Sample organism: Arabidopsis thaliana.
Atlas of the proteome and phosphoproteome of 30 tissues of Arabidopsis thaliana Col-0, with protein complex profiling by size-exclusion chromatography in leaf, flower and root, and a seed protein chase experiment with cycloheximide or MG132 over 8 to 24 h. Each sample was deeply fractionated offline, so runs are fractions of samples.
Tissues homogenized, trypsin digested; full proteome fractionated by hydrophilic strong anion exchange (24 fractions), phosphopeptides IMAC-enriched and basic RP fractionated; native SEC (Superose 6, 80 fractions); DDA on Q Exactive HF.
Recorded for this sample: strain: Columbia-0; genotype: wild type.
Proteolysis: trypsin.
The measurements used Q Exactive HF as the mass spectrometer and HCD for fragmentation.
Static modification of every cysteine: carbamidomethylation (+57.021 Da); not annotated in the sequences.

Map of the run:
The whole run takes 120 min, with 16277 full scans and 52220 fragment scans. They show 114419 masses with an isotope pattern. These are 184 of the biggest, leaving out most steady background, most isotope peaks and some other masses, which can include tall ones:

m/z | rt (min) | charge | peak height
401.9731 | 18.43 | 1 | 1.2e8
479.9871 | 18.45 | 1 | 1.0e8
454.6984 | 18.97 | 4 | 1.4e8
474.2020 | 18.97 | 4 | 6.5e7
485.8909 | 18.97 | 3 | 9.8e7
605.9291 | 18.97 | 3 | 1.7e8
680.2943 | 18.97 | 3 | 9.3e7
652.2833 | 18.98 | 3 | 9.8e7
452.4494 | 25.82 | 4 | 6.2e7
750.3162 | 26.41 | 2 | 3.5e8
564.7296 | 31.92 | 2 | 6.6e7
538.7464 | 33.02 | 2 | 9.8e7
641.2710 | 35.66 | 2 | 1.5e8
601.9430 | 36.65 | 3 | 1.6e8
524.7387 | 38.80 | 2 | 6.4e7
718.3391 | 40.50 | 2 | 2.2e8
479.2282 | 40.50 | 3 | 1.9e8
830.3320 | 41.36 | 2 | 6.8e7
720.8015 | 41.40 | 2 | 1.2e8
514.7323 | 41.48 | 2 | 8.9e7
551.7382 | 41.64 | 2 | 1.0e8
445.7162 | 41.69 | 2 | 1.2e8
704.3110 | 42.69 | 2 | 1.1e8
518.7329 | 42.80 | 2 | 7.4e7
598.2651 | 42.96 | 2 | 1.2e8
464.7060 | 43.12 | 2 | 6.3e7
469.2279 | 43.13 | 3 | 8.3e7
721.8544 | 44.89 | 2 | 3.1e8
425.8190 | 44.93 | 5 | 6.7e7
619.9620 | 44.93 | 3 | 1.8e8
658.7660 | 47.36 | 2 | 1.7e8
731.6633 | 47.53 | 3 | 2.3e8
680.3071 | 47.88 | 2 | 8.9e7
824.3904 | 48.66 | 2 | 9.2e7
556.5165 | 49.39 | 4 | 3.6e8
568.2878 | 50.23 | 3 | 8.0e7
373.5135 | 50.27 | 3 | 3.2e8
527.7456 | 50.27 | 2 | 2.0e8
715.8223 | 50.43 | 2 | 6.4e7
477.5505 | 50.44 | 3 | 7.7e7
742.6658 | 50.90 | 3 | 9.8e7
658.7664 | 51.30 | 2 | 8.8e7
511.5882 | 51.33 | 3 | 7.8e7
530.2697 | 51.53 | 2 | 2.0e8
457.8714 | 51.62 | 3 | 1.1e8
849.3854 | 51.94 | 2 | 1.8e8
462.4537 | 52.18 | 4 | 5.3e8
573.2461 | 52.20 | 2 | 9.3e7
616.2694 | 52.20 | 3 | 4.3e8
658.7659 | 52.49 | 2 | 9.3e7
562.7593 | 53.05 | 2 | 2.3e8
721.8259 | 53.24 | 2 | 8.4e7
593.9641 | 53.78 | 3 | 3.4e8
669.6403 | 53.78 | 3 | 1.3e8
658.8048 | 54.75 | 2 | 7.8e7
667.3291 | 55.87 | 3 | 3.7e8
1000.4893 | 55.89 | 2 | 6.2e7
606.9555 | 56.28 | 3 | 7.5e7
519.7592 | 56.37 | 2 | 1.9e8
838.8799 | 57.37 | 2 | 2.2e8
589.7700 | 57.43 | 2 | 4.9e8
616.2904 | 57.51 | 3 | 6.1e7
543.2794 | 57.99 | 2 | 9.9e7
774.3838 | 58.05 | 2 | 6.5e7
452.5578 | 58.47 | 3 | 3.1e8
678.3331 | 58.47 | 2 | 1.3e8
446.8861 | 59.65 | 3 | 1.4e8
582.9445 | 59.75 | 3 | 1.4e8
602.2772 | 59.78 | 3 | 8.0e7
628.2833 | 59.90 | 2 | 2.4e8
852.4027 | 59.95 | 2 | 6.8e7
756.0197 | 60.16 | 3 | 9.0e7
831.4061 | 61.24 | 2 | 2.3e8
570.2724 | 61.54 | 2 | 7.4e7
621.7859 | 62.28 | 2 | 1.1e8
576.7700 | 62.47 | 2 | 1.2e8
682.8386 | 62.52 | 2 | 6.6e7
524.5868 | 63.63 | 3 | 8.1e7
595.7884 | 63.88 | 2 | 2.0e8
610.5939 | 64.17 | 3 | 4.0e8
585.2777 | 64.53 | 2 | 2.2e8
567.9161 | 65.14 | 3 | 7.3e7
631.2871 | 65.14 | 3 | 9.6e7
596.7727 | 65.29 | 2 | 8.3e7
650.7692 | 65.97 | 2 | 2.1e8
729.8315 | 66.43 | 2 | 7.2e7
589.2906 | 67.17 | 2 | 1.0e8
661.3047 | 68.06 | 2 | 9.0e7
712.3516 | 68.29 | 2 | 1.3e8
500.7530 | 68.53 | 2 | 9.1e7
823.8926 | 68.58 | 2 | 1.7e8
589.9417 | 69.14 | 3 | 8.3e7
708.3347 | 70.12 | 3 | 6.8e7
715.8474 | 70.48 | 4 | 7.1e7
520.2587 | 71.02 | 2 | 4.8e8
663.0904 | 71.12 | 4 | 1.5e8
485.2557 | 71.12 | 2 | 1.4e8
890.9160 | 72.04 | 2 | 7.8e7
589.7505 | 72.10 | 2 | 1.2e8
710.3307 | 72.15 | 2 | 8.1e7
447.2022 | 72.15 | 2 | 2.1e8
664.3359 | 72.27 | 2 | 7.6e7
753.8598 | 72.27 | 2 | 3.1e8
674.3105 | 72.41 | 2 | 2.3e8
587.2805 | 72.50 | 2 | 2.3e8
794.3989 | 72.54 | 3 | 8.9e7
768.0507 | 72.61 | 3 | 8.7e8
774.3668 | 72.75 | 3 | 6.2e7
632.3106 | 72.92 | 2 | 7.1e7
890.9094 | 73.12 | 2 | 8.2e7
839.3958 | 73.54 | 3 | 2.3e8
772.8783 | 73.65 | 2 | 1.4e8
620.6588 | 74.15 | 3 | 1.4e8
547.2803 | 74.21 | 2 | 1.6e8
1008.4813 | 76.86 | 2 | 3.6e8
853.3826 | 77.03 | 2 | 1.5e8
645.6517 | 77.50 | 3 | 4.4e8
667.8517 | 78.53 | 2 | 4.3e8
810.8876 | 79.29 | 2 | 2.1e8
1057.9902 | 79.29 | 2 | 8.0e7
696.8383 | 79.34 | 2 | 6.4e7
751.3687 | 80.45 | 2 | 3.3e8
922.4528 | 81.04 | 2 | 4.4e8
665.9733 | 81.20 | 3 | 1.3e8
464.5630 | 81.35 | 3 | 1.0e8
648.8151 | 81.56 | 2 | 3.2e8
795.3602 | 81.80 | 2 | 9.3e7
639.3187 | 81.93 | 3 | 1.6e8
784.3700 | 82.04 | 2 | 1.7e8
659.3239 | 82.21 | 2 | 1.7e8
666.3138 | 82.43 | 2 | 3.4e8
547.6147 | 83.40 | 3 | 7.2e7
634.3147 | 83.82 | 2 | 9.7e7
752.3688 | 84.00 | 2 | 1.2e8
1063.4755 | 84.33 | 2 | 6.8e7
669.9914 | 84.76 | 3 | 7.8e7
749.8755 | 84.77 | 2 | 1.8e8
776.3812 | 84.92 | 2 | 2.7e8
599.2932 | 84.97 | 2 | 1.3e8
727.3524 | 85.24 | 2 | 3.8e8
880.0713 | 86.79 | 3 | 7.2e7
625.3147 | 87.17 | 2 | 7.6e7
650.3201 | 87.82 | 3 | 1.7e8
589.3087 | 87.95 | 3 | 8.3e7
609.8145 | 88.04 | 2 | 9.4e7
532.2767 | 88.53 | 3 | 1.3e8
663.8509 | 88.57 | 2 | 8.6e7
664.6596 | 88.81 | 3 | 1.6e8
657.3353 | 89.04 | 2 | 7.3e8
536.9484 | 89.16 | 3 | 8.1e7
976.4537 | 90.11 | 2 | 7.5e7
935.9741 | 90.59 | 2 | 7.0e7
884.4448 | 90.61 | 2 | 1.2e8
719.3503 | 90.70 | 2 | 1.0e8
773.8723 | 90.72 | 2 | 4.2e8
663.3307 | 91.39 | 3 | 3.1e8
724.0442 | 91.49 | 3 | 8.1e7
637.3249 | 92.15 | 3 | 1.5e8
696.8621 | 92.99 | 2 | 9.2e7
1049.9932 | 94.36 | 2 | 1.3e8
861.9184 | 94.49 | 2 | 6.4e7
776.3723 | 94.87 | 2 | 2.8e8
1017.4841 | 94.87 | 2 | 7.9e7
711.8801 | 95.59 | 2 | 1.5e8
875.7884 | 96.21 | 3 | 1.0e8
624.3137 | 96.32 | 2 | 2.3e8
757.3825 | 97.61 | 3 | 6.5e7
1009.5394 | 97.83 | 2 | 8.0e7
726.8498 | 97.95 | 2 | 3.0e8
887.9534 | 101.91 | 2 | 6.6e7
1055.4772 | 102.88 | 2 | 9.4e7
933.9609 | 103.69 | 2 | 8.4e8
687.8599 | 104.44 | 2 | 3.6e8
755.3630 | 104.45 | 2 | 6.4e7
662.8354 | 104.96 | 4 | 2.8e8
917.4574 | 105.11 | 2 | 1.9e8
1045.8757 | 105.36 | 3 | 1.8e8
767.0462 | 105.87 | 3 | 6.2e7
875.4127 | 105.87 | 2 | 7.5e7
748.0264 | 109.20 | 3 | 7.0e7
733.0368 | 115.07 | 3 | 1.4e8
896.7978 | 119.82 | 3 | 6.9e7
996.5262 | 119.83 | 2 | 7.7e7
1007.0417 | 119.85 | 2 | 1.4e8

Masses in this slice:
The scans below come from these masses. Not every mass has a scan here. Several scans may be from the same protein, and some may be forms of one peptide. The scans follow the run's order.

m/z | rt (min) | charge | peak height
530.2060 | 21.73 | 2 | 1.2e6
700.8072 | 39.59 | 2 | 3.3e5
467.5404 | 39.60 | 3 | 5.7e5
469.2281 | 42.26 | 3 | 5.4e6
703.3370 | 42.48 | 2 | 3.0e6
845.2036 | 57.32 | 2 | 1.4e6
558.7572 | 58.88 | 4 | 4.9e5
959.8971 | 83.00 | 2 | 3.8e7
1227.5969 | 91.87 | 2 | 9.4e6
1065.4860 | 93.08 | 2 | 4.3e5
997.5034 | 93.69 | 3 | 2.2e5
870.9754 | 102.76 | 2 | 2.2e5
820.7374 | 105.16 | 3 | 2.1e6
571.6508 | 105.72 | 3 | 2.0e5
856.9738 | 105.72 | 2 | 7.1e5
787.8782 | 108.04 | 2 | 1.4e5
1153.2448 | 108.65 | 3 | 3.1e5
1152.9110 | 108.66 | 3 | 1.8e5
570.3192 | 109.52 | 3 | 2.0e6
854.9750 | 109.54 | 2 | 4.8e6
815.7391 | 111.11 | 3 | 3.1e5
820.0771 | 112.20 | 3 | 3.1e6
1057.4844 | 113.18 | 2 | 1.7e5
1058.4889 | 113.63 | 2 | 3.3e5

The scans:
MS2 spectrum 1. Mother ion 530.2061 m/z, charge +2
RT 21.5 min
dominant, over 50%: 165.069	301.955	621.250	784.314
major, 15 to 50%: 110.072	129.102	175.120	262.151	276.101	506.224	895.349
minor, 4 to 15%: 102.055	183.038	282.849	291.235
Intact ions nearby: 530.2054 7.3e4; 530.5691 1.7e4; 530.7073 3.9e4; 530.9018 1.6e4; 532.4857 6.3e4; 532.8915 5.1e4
Peak identities: [(175.120, "y1"), (262.151, "y2"), (506.224, "y4"), (621.250, "y5"), (784.314, "y6"), (276.101, "b2"), (895.349, "y7-NH3"), (102.055, "E immonium")]
Best match: M(ox)QYDDESR
Est. probability: 0.99

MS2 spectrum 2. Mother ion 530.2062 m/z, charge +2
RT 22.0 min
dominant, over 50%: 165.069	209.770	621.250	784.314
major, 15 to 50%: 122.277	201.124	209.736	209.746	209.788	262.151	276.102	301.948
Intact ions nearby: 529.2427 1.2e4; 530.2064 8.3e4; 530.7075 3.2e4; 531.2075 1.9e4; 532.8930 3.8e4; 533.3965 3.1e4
The same precursor as scan 1. The peaks in common include that scan's b2, y2, y5 and y6.
Peak identities: [(262.151, "y2"), (621.250, "y5"), (784.314, "y6"), (276.102, "b2")]
Best match: M(ox)QYDDESR
Est. probability: 0.90

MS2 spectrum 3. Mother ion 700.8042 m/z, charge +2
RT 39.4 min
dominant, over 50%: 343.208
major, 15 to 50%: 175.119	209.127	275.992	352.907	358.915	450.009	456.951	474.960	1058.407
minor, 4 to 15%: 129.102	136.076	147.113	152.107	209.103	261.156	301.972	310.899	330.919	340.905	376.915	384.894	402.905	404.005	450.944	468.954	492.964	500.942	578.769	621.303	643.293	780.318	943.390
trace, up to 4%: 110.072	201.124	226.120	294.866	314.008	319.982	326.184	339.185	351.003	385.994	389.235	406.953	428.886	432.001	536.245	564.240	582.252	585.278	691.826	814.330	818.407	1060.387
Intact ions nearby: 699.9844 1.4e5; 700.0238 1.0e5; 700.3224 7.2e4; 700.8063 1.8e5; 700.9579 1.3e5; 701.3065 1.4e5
Peak identities: [(175.119, "y1"), (343.208, "y3"), (621.303, "y5"), (578.769, "y9 2+"), (643.293, "y10 2+"), (564.240, "b4"), (780.318, "b6"), (1058.407, "b8"), (326.184, "y3-NH3"), (536.245, "a4"), (136.076, "Y immonium")]
Best match: DEYRTDYDPAR
Est. probability: 0.90

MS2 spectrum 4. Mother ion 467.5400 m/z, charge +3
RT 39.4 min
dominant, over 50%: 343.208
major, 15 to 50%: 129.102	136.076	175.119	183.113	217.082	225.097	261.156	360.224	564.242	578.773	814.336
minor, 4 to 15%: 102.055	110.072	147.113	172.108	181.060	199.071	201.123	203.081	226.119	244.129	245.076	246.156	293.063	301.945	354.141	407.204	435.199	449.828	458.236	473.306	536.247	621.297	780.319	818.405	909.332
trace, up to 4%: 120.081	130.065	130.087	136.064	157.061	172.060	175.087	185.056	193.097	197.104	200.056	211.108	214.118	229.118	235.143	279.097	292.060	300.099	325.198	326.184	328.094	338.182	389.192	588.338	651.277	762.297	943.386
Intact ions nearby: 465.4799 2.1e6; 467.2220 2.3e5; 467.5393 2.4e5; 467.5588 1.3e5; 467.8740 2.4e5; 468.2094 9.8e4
The same neutral mass as scan 3, in a different charge state and at about the same time. The peaks in common include scan 3's b4, b6, y1, y3, y5 and y9 2+.
Peak identities: [(175.119, "y1"), (246.156, "y2"), (343.208, "y3"), (172.108, "y3 2+"), (458.236, "y4"), (621.297, "y5"), (578.773, "y9 2+"), (245.076, "b2"), (564.242, "b4"), (780.319, "b6"), (943.386, "b7"), (325.198, "y3-H2O"), (326.184, "y3-NH3"), (762.297, "b6-H2O"), (217.082, "a2"), (536.247, "a4"), (279.097, "int. DY"), (102.055, "E immonium"), (136.076, "Y immonium")]
Best match: DEYRTDYDPAR
Est. probability: 0.99

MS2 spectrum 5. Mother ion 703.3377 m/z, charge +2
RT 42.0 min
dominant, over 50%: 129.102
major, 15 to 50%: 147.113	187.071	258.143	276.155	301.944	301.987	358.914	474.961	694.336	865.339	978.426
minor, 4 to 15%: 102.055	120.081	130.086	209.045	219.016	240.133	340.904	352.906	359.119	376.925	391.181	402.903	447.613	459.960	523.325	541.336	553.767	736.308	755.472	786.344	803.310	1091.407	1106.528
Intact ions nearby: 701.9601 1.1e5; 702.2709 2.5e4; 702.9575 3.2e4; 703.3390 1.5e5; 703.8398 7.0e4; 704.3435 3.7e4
Peak identities: [(147.113, "y1"), (276.155, "y2"), (391.181, "y3"), (736.308, "y6"), (865.339, "y7"), (978.426, "y8"), (1106.528, "y9"), (553.767, "y9 2+"), (187.071, "b2"), (541.336, "b5"), (129.102, "y1-H2O"), (130.086, "y1-NH3"), (258.143, "y2-H2O"), (523.325, "b5-H2O"), (102.055, "a1"), (694.336, "precursor-H2O 2+")]
Best match: EGLKLEETDDEK
Est. probability: 0.70
Runners-up: EGLKLDETEDEK (prob. 0.25)
Different peptides fit this precursor.

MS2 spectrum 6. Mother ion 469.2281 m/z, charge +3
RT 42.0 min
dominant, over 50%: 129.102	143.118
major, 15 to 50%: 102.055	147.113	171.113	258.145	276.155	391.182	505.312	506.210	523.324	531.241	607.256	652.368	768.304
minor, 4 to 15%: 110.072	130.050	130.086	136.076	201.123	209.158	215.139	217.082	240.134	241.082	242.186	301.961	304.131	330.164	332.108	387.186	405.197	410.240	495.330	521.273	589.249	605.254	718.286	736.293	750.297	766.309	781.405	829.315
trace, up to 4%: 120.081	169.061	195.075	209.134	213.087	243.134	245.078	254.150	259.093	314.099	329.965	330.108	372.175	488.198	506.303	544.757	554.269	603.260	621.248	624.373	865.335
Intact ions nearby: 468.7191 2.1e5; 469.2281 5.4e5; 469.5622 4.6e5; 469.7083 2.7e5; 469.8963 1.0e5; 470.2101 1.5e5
Peak identities: [(147.113, "y1"), (276.155, "y2"), (391.182, "y3"), (506.210, "y4"), (607.256, "y5"), (304.131, "y5 2+"), (736.293, "y6"), (865.335, "y7"), (129.102, "y1-H2O"), (130.086, "y1-NH3"), (258.145, "y2-H2O"), (488.198, "y4-H2O"), (589.249, "y5-H2O"), (718.286, "y6-H2O"), (544.757, "y9-H2O 2+"), (169.061, "b2-H2O"), (410.240, "b4-H2O"), (523.324, "b5-H2O"), (652.368, "b6-H2O"), (781.405, "b7-H2O"), (102.055, "a1"), (143.118, "int. GL-CO"), (171.113, "int. GL"), (215.139, "int. LE-CO"), (217.082, "int. TD"), (241.082, "int. EE-H2O"), (242.186, "int. LK"), (243.134, "int. LE"), (245.078, "int. DE"), (259.093, "int. EE"), (314.099, "int. TDD-H2O"), (332.108, "int. TDD"), (372.175, "int. LEE")]
Best match: EGLKLEETDDEK
Est. probability: 0.99

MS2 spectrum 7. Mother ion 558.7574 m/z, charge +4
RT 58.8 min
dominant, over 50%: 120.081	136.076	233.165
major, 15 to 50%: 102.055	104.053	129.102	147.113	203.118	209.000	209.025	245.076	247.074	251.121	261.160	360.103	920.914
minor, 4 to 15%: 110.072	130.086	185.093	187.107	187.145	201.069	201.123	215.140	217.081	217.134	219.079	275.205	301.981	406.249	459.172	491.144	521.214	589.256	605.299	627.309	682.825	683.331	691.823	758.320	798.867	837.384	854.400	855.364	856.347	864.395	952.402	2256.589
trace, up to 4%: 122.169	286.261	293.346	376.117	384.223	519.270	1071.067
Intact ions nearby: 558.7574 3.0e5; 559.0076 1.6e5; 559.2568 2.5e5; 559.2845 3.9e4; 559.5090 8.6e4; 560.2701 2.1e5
Peak identities: [(147.113, "y1"), (275.205, "y2"), (406.249, "y3"), (519.270, "y9 2+"), (627.309, "y11 2+"), (691.823, "y12 2+"), (798.867, "y14 2+"), (920.914, "y16 2+"), (261.160, "b2"), (129.102, "y1-H2O"), (130.086, "y1-NH3"), (682.825, "y12-H2O 2+"), (854.400, "y15-H2O 2+"), (233.165, "a2"), (217.081, "int. TD"), (219.079, "int. MD-CO"), (245.076, "int. DE"), (247.074, "int. MD"), (360.103, "int. DED"), (376.117, "int. MDE"), (459.172, "int. DEDV"), (491.144, "int. MDED"), (102.055, "E immonium"), (104.053, "M immonium"), (120.081, "F immonium"), (683.331, "y12-H2O 2+ isotope")]
Best match: LFMDEDVETDKDEASTMKK
Est. probability: 0.99

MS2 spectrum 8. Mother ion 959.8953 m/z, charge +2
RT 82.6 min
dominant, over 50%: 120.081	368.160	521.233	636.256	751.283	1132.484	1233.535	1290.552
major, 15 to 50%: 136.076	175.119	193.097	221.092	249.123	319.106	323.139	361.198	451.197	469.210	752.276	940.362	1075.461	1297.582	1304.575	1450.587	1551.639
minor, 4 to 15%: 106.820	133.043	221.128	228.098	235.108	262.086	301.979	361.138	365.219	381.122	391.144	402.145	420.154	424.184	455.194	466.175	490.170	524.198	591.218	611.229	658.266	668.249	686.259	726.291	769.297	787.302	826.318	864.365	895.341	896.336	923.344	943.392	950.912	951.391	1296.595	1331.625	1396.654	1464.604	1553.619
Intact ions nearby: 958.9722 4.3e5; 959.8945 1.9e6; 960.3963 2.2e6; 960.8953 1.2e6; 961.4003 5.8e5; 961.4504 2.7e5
Peak identities: [(175.119, "y1"), (361.198, "y2"), (521.233, "y3"), (636.256, "y4"), (751.283, "y5"), (864.365, "y6"), (1075.461, "y8"), (1132.484, "y9"), (1233.535, "y10"), (1304.575, "y11"), (1464.604, "y12"), (1551.639, "y13"), (221.092, "b2"), (368.160, "b3"), (455.194, "b4"), (686.259, "b6"), (787.302, "b7"), (668.249, "b6-H2O"), (769.297, "b7-H2O"), (826.318, "b8-H2O"), (940.362, "b9-H2O"), (193.097, "a2"), (658.266, "a6"), (951.391, "precursor-NH3 2+"), (235.108, "int. FS"), (319.106, "int. SCA"), (420.154, "int. SCAT"), (466.175, "int. FSCA"), (120.081, "F immonium"), (133.043, "C(cam) immonium"), (136.076, "Y immonium")]
Best match: GYFSCATGNPIDDCWR
Est. probability: 0.99

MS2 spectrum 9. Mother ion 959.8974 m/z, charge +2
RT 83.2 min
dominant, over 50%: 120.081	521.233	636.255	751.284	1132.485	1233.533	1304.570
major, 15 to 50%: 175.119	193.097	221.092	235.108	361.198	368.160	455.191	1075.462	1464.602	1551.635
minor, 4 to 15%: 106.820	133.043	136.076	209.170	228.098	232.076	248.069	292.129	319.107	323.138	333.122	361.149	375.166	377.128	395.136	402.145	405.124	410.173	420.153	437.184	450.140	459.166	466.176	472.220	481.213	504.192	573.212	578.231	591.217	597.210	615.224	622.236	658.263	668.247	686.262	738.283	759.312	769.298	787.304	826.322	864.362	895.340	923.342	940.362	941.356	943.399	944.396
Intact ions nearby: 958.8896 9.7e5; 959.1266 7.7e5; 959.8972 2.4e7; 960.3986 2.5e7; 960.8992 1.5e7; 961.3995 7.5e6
The same precursor as scan 8. The peaks in common include scan 8's y5, y6, y8, y9, y10, y11, y12 and y13.
Peak identities: [(175.119, "y1"), (361.198, "y2"), (521.233, "y3"), (636.255, "y4"), (751.284, "y5"), (864.362, "y6"), (1075.462, "y8"), (1132.485, "y9"), (1233.533, "y10"), (1304.570, "y11"), (1464.602, "y12"), (1551.635, "y13"), (221.092, "b2"), (368.160, "b3"), (455.191, "b4"), (615.224, "b5"), (686.262, "b6"), (787.304, "b7"), (944.396, "y7-NH3"), (437.184, "b4-H2O"), (597.210, "b5-H2O"), (668.247, "b6-H2O"), (769.298, "b7-H2O"), (826.322, "b8-H2O"), (940.362, "b9-H2O"), (193.097, "a2"), (658.263, "a6"), (759.312, "a7"), (232.076, "int. CA"), (235.108, "int. FS"), (248.069, "int. SC"), (319.107, "int. SCA"), (333.122, "int. CAT"), (377.128, "int. FSC-H2O"), (395.136, "int. FSC"), (420.153, "int. SCAT"), (466.176, "int. FSCA"), (120.081, "F immonium"), (133.043, "C(cam) immonium"), (136.076, "Y immonium")]
Best match: GYFSCATGNPIDDCWR
Est. probability: 0.99

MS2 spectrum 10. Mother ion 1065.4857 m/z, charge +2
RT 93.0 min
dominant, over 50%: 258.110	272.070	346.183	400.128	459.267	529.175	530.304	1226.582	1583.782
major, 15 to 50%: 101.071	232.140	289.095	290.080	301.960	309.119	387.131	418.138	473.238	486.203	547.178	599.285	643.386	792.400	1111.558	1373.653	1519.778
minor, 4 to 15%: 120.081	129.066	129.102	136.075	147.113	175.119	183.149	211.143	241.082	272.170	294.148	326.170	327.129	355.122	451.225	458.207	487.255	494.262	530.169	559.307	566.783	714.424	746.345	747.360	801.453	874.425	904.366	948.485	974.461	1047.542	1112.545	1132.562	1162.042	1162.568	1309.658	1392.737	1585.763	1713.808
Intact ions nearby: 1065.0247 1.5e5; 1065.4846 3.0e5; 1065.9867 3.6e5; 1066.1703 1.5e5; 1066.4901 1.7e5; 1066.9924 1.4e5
Peak identities: [(175.119, "y1"), (232.140, "y2"), (346.183, "y3"), (459.267, "y4"), (530.304, "y5"), (643.386, "y6"), (714.424, "y7"), (801.453, "y8"), (948.485, "y9"), (1111.558, "y10"), (1226.582, "y11"), (1373.653, "y12"), (1583.782, "y14"), (792.400, "y14 2+"), (290.080, "b2"), (418.138, "b3"), (547.178, "b4"), (1309.658, "y12-CH4SO"), (1519.778, "y14-CH4SO"), (272.070, "b2-H2O"), (400.128, "b3-H2O"), (529.175, "b4-H2O"), (183.149, "int. PL-CO"), (211.143, "int. PL"), (258.110, "int. QE"), (289.095, "int. CQ"), (473.238, "int. PLFD"), (487.255, "int. EPLF"), (101.071, "Q immonium"), (120.081, "F immonium"), (136.075, "Y immonium")]
Best match: ECQEPLFDYM(ox)SALAINGR
Est. probability: 0.99

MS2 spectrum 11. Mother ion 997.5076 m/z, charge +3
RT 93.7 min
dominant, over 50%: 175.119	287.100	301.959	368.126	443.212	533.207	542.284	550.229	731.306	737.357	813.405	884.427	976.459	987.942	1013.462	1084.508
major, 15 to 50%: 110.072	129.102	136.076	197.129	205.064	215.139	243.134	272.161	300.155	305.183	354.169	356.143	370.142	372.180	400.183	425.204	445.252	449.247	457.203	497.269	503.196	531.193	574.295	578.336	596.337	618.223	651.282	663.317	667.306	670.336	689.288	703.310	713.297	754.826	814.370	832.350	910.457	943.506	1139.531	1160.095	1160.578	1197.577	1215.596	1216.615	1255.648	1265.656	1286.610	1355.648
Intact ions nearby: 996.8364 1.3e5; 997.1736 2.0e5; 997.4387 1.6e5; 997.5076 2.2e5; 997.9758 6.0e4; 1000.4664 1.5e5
Peak identities: [(175.119, "y1"), (445.252, "y4"), (574.295, "y5"), (737.357, "y6"), (884.427, "y7"), (1013.462, "y8"), (1084.508, "y9"), (1197.577, "y10"), (1355.648, "y12"), (1160.095, "y22 2+"), (243.134, "b2"), (372.180, "b3"), (443.212, "b4"), (542.284, "b5"), (670.336, "b6"), (1265.656, "b12"), (1215.596, "y23-NH3 2+"), (354.169, "b3-H2O"), (425.204, "b4-H2O"), (215.139, "a2"), (272.161, "int. GTL"), (300.155, "int. EAV"), (400.183, "int. EAQA"), (497.269, "int. PVGDK"), (596.337, "int. PVGDKV"), (136.076, "Y immonium")]
Best match: EIEAVQPVGDKVPAEAGTLAEFYEAQAR selected as M+2
Est. probability: 0.99

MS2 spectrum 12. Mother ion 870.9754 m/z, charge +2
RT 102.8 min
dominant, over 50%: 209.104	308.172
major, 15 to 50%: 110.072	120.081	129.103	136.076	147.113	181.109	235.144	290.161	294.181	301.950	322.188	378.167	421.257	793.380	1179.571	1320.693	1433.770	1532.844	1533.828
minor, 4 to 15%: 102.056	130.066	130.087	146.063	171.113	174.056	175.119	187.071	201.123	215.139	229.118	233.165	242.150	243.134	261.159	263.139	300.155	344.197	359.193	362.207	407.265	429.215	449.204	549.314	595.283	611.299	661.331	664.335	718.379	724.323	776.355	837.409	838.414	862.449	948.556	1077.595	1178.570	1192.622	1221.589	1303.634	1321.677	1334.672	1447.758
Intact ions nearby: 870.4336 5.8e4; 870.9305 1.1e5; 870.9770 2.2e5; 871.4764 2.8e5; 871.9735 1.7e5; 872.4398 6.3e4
Peak identities: [(147.113, "y1"), (294.181, "y2"), (407.265, "y3"), (948.556, "y7"), (1077.595, "y8"), (1192.622, "y9"), (1320.693, "y10"), (1433.770, "y11"), (1532.844, "y12"), (209.104, "b2"), (308.172, "b3"), (421.257, "b4"), (549.314, "b5"), (664.335, "b6"), (793.380, "b7"), (1221.589, "b10"), (611.299, "b10 2+"), (1334.672, "b11"), (1447.758, "b12"), (129.103, "y1-H2O"), (130.087, "y1-NH3"), (290.161, "b3-H2O"), (776.355, "b7-NH3"), (181.109, "a2"), (862.449, "precursor-NH3 2+"), (171.113, "int. AV"), (233.165, "int. IF-CO"), (242.150, "int. IQ"), (261.159, "int. IF"), (429.215, "int. PLW(diox)"), (102.056, "E immonium"), (110.072, "H immonium"), (120.081, "F immonium")]
Best match: HAVIQDEPLW(diox)IIFK
Est. probability: 0.85

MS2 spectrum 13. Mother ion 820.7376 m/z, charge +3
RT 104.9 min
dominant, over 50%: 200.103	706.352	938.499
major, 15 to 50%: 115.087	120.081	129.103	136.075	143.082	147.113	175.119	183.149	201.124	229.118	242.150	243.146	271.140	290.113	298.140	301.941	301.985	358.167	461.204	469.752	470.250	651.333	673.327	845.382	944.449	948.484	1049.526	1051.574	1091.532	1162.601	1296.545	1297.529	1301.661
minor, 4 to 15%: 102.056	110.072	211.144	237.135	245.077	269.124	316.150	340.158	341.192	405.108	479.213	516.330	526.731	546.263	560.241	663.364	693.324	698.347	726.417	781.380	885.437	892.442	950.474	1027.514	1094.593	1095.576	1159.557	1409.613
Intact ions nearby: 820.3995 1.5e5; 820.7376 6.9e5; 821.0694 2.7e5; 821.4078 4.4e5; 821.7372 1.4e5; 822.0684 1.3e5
Peak identities: [(147.113, "y1"), (726.417, "y6"), (938.499, "y8"), (469.752, "y8 2+"), (1051.574, "y9"), (516.330, "b4"), (663.364, "b5"), (892.442, "b7"), (526.731, "b8 2+"), (1296.545, "b10"), (1409.613, "b11"), (129.103, "y1-H2O"), (120.081, "b2-NH3 2+"), (405.108, "int. CED"), (693.324, "int. PDYLGF"), (102.056, "E immonium"), (136.075, "Y immonium")]
Best match: RVFIM(ox)DNCEDIIPDYLGFVK
Est. probability: 0.90

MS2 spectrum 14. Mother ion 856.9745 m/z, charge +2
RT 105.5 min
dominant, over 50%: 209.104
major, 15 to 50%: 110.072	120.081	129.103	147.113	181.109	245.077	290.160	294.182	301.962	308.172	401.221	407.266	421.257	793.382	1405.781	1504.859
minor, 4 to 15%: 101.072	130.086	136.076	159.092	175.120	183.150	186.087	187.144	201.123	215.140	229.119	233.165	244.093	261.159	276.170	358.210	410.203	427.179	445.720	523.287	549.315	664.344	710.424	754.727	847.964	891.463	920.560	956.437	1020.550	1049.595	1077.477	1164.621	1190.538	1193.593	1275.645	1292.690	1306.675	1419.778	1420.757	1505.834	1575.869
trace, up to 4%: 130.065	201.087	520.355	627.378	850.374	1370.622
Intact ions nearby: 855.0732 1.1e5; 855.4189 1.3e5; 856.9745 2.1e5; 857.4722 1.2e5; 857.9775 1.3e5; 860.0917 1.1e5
Against scan 12, this peptide measures about 28.00 Da lighter. Shared peaks include that scan's b3, b4, b5, b6, b7, y1, y2 and y3. Moved by the same mass: scan 12's b10 to 1193.593, b11 to 1306.675, b12 to 1419.778, y7 to 920.560, y8 to 1049.595.
Peak identities: [(147.113, "y1"), (294.182, "y2"), (407.266, "y3"), (520.355, "y4"), (710.424, "y5"), (920.560, "y7"), (1049.595, "y8"), (1164.621, "y9"), (1292.690, "y10"), (1405.781, "y11"), (1504.859, "y12"), (1575.869, "y13"), (209.104, "b2"), (308.172, "b3"), (421.257, "b4"), (549.315, "b5"), (664.344, "b6"), (793.382, "b7"), (445.720, "b8 2+"), (1193.593, "b10"), (1306.675, "b11"), (1419.778, "b12"), (129.103, "y1-H2O"), (130.086, "y1-NH3"), (276.170, "y2-H2O"), (1275.645, "y10-NH3"), (290.160, "b3-H2O"), (181.109, "a2"), (847.964, "precursor-H2O 2+"), (233.165, "int. IF-CO"), (244.093, "int. QD"), (245.077, "int. DE"), (261.159, "int. IF"), (401.221, "int. PLW(kyn)"), (101.072, "Q immonium"), (110.072, "H immonium"), (120.081, "F immonium"), (159.092, "W immonium")]
Best match: HAVIQDEPLW(kyn)IIFK
Est. probability: 0.90

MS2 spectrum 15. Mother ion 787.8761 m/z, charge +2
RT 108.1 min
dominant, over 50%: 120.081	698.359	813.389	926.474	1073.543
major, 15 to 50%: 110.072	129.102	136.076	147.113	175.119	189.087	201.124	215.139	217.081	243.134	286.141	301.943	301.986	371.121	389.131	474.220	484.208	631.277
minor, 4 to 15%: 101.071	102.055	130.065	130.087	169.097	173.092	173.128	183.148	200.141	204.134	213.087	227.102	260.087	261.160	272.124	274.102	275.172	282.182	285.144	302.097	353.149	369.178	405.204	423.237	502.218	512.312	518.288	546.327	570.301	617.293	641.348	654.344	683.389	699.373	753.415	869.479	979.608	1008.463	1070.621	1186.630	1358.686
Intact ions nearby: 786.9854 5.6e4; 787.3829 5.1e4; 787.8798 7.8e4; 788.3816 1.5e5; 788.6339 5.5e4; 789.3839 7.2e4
Peak identities: [(175.119, "y1"), (423.237, "y3"), (570.301, "y4"), (641.348, "y5"), (698.359, "y6"), (813.389, "y7"), (926.474, "y8"), (1073.543, "y9"), (1186.630, "y10"), (1358.686, "y12"), (217.081, "b2"), (274.102, "b3"), (389.131, "b4"), (502.218, "b5"), (371.121, "b4-H2O"), (484.208, "b5-H2O"), (631.277, "b6-H2O"), (189.087, "a2"), (474.220, "a5"), (261.160, "int. LF"), (286.141, "int. GDL"), (302.097, "int. EGD"), (102.055, "E immonium"), (120.081, "F immonium")]
Best match: SEGDLFLN(deam)GAFFTR
Est. probability: 0.99

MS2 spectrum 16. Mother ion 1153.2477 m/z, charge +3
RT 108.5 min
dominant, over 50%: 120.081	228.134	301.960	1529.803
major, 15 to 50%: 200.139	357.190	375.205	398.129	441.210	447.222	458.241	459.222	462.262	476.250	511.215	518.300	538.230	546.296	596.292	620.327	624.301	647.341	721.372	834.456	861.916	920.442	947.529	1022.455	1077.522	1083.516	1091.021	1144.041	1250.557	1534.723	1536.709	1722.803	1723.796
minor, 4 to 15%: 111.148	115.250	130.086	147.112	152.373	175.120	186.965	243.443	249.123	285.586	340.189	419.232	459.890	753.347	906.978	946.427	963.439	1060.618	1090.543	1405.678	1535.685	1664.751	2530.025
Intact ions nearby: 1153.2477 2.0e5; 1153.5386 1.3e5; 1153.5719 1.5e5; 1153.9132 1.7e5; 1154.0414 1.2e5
Peak identities: [(147.112, "y1"), (462.262, "y4"), (620.327, "y6"), (721.372, "y7"), (834.456, "y8"), (947.529, "y9"), (1060.618, "y10"), (1529.803, "y14"), (546.296, "b5"), (920.442, "b8"), (1083.516, "b9"), (130.086, "y1-NH3"), (518.300, "a5"), (441.210, "int. PQTN"), (447.222, "int. FEGL"), (538.230, "int. PNYY"), (120.081, "F immonium")]
Best match: VFEGLPNYYPQTNVAFSPDEQIILTGTSVEK selected as M+1
Est. probability: 0.85

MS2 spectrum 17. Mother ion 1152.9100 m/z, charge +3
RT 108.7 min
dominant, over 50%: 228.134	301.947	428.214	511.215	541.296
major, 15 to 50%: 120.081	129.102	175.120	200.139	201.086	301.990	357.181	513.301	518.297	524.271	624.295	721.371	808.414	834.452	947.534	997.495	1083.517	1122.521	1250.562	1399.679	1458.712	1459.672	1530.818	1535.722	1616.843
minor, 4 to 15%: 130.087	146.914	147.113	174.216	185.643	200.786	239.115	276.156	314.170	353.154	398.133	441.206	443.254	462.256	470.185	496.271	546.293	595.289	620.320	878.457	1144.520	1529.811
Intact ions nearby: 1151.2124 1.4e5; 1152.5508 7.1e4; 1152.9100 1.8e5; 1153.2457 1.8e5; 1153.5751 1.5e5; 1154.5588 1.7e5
Peak identities: [(147.113, "y1"), (276.156, "y2"), (462.256, "y4"), (620.320, "y6"), (721.371, "y7"), (834.452, "y8"), (947.534, "y9"), (1529.811, "y14"), (1616.843, "y15"), (546.293, "b5"), (1083.517, "b9"), (129.102, "y1-H2O"), (130.087, "y1-NH3"), (518.297, "a5"), (441.206, "int. PQTN"), (470.185, "int. PDEQ"), (120.081, "F immonium"), (1530.818, "y14 isotope")]
Best match: VFEGLPNYYPQTNVAFSPDEQIILTGTSVEK
Est. probability: 0.90

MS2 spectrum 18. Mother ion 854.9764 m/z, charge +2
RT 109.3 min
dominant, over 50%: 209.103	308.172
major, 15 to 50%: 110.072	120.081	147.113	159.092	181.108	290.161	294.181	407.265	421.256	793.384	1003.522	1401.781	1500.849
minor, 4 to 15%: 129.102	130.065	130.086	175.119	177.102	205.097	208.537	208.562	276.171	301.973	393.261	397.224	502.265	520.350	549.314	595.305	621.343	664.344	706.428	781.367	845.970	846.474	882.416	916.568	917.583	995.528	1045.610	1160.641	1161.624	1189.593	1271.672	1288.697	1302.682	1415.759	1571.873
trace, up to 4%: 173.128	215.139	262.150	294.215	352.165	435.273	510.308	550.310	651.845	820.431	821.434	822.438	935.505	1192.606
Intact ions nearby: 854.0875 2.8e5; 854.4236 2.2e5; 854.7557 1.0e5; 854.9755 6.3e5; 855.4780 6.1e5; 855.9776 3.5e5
Relative to scan 14, the neutral mass is about 4.00 Da lighter. The peaks in common include scan 14's b4, b5, b6, b7, y1, y2, y3 and y4. Shifted by that mass: that scan's b10 to 1189.593, b11 to 1302.682, b12 to 1415.759, y5 to 706.428, y7 to 916.568.
Peak identities: [(147.113, "y1"), (294.181, "y2"), (407.265, "y3"), (520.350, "y4"), (706.428, "y5"), (916.568, "y7"), (1045.610, "y8"), (1160.641, "y9"), (1288.697, "y10"), (1401.781, "y11"), (1500.849, "y12"), (1571.873, "y13"), (209.103, "b2"), (308.172, "b3"), (421.256, "b4"), (549.314, "b5"), (664.344, "b6"), (793.384, "b7"), (1003.522, "b9"), (502.265, "b9 2+"), (1189.593, "b10"), (595.305, "b10 2+"), (1302.682, "b11"), (651.845, "b11 2+"), (1415.759, "b12"), (129.102, "y1-H2O"), (130.086, "y1-NH3"), (276.171, "y2-H2O"), (1271.672, "y10-NH3"), (290.161, "b3-H2O"), (181.108, "a2"), (393.261, "a4"), (845.970, "precursor-H2O 2+"), (397.224, "int. PLW"), (510.308, "int. PLWI"), (110.072, "H immonium"), (120.081, "F immonium"), (159.092, "W immonium"), (846.474, "precursor-H2O 2+ isotope")]
Best match: HAVIQDEPLWIIFK
Est. probability: 0.99

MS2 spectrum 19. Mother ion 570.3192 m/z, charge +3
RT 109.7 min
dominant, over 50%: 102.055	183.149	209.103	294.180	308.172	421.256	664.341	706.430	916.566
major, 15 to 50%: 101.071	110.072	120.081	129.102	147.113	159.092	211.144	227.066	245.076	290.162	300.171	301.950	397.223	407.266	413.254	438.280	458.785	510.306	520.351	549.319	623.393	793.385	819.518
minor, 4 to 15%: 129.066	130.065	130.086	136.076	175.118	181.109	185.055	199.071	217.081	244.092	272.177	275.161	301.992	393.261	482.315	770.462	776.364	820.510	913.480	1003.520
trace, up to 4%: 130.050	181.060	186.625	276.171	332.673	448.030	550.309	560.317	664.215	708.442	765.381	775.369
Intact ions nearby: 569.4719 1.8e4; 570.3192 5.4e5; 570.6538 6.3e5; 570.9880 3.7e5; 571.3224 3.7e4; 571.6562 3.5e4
The same neutral mass as scan 18, in a different charge state and at about the same time. Shared peaks include scan 18's b7, b9, y1, y2, y3, y4, y5 and y7.
Peak identities: [(147.113, "y1"), (294.180, "y2"), (407.266, "y3"), (520.351, "y4"), (706.430, "y5"), (819.518, "y6"), (916.566, "y7"), (458.785, "y7 2+"), (209.103, "b2"), (308.172, "b3"), (421.256, "b4"), (549.319, "b5"), (275.161, "b5 2+"), (664.341, "b6"), (332.673, "b6 2+"), (793.385, "b7"), (1003.520, "b9"), (129.102, "y1-H2O"), (130.086, "y1-NH3"), (276.171, "y2-H2O"), (290.162, "b3-H2O"), (775.369, "b7-H2O"), (776.364, "b7-NH3"), (181.109, "a2"), (393.261, "a4"), (183.149, "int. PL-CO"), (211.144, "int. PL"), (217.081, "int. DE-CO"), (227.066, "int. DE-H2O"), (244.092, "int. QD"), (245.076, "int. DE"), (272.177, "int. LW-CO"), (300.171, "int. LW"), (397.223, "int. PLW"), (413.254, "int. LWI"), (510.306, "int. PLWI"), (623.393, "int. PLWII"), (770.462, "int. PLWIIF"), (101.071, "Q immonium"), (102.055, "E immonium"), (110.072, "H immonium"), (120.081, "F immonium"), (159.092, "W immonium")]
Best match: HAVIQDEPLWIIFK
Est. probability: 0.99

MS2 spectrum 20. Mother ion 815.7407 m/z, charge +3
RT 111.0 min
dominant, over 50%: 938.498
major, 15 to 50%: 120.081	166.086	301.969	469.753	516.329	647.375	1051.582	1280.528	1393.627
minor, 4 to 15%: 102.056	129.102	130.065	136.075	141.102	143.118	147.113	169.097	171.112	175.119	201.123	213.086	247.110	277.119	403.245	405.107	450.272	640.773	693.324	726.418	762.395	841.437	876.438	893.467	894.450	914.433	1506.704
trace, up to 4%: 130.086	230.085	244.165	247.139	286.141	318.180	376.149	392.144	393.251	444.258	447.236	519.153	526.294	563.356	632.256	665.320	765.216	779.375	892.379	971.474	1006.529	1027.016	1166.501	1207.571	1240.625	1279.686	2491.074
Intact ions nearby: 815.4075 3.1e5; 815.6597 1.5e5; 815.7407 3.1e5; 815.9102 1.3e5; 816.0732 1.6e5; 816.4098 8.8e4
Peak identities: [(147.113, "y1"), (393.251, "y3"), (450.272, "y4"), (563.356, "y5"), (726.418, "y6"), (841.437, "y7"), (938.498, "y8"), (469.753, "y8 2+"), (1051.582, "y9"), (526.294, "y9 2+"), (1279.686, "y11"), (403.245, "b3"), (516.329, "b4"), (647.375, "b5"), (762.395, "b6"), (876.438, "b7"), (1280.528, "b10"), (640.773, "b10 2+"), (1393.627, "b11"), (1506.704, "b12"), (129.102, "y1-H2O"), (130.086, "y1-NH3"), (120.081, "b2-NH3 2+"), (632.256, "b10-NH3 2+"), (143.118, "int. LG-CO"), (171.112, "int. LG"), (213.086, "int. PD"), (318.180, "int. LGF"), (376.149, "int. PDY"), (405.107, "int. CED"), (519.153, "int. DNCE"), (693.324, "int. PDYLGF"), (102.056, "E immonium"), (136.075, "Y immonium")]
Best match: RVFIMDNCEDIIPDYLGFVK selected as M+1
Est. probability: 0.99

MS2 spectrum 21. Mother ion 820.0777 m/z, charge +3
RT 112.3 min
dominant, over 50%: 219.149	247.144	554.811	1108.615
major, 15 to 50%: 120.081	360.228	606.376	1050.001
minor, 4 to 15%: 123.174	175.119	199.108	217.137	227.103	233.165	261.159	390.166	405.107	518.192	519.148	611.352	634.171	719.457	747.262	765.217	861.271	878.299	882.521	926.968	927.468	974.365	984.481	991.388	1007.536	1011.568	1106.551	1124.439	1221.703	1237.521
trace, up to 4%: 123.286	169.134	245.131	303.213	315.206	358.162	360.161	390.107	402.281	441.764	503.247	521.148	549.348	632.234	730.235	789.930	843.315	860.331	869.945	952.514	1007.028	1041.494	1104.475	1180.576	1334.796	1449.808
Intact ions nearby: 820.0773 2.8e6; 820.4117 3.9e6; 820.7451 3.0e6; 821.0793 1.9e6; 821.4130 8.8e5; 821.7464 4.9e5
Peak identities: [(1011.568, "y9"), (1108.615, "y10"), (554.811, "y10 2+"), (1221.703, "y11"), (611.352, "y11 2+"), (1334.796, "y12"), (1449.808, "y13"), (789.930, "y14 2+"), (869.945, "y15 2+"), (926.968, "y16 2+"), (984.481, "y17 2+"), (1050.001, "y18 2+"), (1106.551, "y19 2+"), (247.144, "b2"), (360.228, "b3"), (1124.439, "b9"), (1237.521, "b10"), (1041.494, "y18-NH3 2+"), (991.388, "b8-H2O"), (219.149, "a2"), (217.137, "int. IM-CO"), (233.165, "int. FI-CO"), (245.131, "int. IM"), (261.159, "int. FI"), (358.162, "int. EDI"), (360.161, "int. IMD"), (390.107, "int. DNC"), (405.107, "int. CED"), (518.192, "int. CEDI"), (521.148, "int. MDNC"), (120.081, "F immonium"), (927.468, "y16 2+ isotope")]
Best match: VFIMDNCEDIIPDYLGFVKGI
Est. probability: 0.99

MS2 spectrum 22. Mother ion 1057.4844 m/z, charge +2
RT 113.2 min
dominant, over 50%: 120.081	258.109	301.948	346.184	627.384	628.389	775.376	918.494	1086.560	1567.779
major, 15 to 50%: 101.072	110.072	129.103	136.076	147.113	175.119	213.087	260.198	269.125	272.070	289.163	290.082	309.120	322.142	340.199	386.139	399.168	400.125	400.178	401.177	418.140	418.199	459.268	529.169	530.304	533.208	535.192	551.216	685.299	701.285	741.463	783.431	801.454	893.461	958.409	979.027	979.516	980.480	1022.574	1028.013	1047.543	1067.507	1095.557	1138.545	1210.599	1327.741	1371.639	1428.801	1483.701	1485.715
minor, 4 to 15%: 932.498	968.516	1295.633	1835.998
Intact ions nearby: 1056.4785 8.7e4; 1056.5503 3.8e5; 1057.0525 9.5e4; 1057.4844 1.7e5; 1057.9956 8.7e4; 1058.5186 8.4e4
Against scan 10, this peptide measures about 16.00 Da lighter. Recurring here: that scan's b2, b3, y1, y3, y4, y5 and y8. Shifted by that mass: scan 10's y9 to 932.498, y10 to 1095.557, y11 to 1210.599, y14 to 1567.779.
Peak identities: [(175.119, "y1"), (346.184, "y3"), (459.268, "y4"), (530.304, "y5"), (801.454, "y8"), (932.498, "y9"), (1095.557, "y10"), (1210.599, "y11"), (1567.779, "y14"), (290.082, "b2"), (418.140, "b3"), (272.070, "b2-H2O"), (400.125, "b3-H2O"), (529.169, "b4-H2O"), (101.072, "Q immonium"), (120.081, "F immonium"), (136.076, "Y immonium")]
Best match: ECQEPLFDYMSALAINGR
Est. probability: 0.99

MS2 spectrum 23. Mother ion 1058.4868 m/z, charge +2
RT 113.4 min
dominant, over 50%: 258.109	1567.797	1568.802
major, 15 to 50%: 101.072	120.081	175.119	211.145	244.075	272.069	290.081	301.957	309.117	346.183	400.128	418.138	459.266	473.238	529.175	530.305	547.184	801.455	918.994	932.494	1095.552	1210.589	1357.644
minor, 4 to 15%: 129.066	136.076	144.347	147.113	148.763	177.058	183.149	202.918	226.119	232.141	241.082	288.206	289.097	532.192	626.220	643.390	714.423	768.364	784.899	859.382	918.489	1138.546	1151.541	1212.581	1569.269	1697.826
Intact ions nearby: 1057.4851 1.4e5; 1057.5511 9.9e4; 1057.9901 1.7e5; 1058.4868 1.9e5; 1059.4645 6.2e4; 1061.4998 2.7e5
Peak identities: [(175.119, "y1"), (232.141, "y2"), (346.183, "y3"), (459.266, "y4"), (530.305, "y5"), (643.390, "y6"), (714.423, "y7"), (801.455, "y8"), (932.494, "y9"), (1095.552, "y10"), (1210.589, "y11"), (1357.644, "y12"), (1567.797, "y14"), (290.081, "b2"), (418.138, "b3"), (547.184, "b4"), (272.069, "b2-H2O"), (400.128, "b3-H2O"), (529.175, "b4-H2O"), (626.220, "b5-H2O"), (183.149, "int. PL-CO"), (211.145, "int. PL"), (258.109, "int. QE"), (289.097, "int. CQ"), (473.238, "int. PLFD"), (101.072, "Q immonium"), (120.081, "F immonium"), (136.076, "Y immonium"), (1568.802, "y14 isotope")]
Best match: ECQEPLFDYMSALAINGR selected as M+2
Est. probability: 0.99

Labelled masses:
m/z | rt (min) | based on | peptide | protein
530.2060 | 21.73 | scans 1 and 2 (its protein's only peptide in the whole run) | M(ox)QYDDESR | Translation initiation factor eIF2B subunit delta (A0A654G655) (rests on one peptide)
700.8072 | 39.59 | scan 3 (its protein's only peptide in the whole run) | DEYRTDYDPAR | CBP20 (rests on one peptide)
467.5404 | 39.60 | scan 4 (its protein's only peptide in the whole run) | DEYRTDYDPAR | CBP20 (rests on one peptide)
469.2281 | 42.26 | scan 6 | EGLKLEETDDEK | HSP90-4
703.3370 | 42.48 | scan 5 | EGLKLEETDDEK (uncertain) | HSP90-4, if the peptide is right
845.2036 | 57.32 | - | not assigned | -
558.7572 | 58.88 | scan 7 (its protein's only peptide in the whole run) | LFMDEDVETDKDEASTMKK | hypothetical protein (A0A7G2F2L7) (rests on one peptide)
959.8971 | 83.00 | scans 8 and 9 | GYFSCATGNPIDDCWR | At3g07010
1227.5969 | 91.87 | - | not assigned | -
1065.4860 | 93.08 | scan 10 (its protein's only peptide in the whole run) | ECQEPLFDYM(ox)SALAINGR | FUC95A (rests on one peptide)
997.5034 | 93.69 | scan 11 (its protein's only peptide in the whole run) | EIEAVQPVGDKVPAEAGTLAEFYEAQAR selected as M+2 | CRS1 / YhbY (CRM) domain-containing protein (Q9LS51) (rests on one peptide)
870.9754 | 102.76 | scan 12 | HAVIQDEPLW(diox)IIFK | At3g07010
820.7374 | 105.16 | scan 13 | RVFIM(ox)DNCEDIIPDYLGFVK | HSP90-4
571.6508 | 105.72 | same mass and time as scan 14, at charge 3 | HAVIQDEPLW(kyn)IIFK | At3g07010
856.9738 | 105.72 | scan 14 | HAVIQDEPLW(kyn)IIFK | At3g07010
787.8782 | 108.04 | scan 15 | SEGDLFLN(deam)GAFFTR | At3g07010 (or a close relative)
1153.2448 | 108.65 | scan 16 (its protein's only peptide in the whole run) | VFEGLPNYYPQTNVAFSPDEQIILTGTSVEK selected as M+1 | Uncharacterized protein (A0A178W283) (rests on one peptide)
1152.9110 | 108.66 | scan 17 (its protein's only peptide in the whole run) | VFEGLPNYYPQTNVAFSPDEQIILTGTSVEK | Uncharacterized protein (A0A178W283) (rests on one peptide)
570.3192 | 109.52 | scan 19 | HAVIQDEPLWIIFK | At3g07010
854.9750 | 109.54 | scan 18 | HAVIQDEPLWIIFK | At3g07010
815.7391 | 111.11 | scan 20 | RVFIMDNCEDIIPDYLGFVK selected as M+1 | HSP90-4
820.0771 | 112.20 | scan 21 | VFIMDNCEDIIPDYLGFVKGI | HSP90-4
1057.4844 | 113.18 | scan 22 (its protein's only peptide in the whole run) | ECQEPLFDYMSALAINGR | FUC95A (rests on one peptide)
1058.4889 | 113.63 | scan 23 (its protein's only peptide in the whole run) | ECQEPLFDYMSALAINGR selected as M+2 | FUC95A (rests on one peptide)

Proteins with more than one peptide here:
- Scans 6, 13, 20 and 21: 3 peptides of Heat shock protein 90-4 (HSP90-4, O03986). These scans cover residues 338-359 and 518-529 of its 699 residues. Scan 5 may belong here too.
- Scans 8, 9, 12, 14, 15, 18 and 19: 3 peptides of Probable pectate lyase 8 (At3g07010, Q9M8Z8). These scans cover residues 60-75, 127-140 and 362-375 of its 416 residues. 1 of the peptides could also come from a close relative.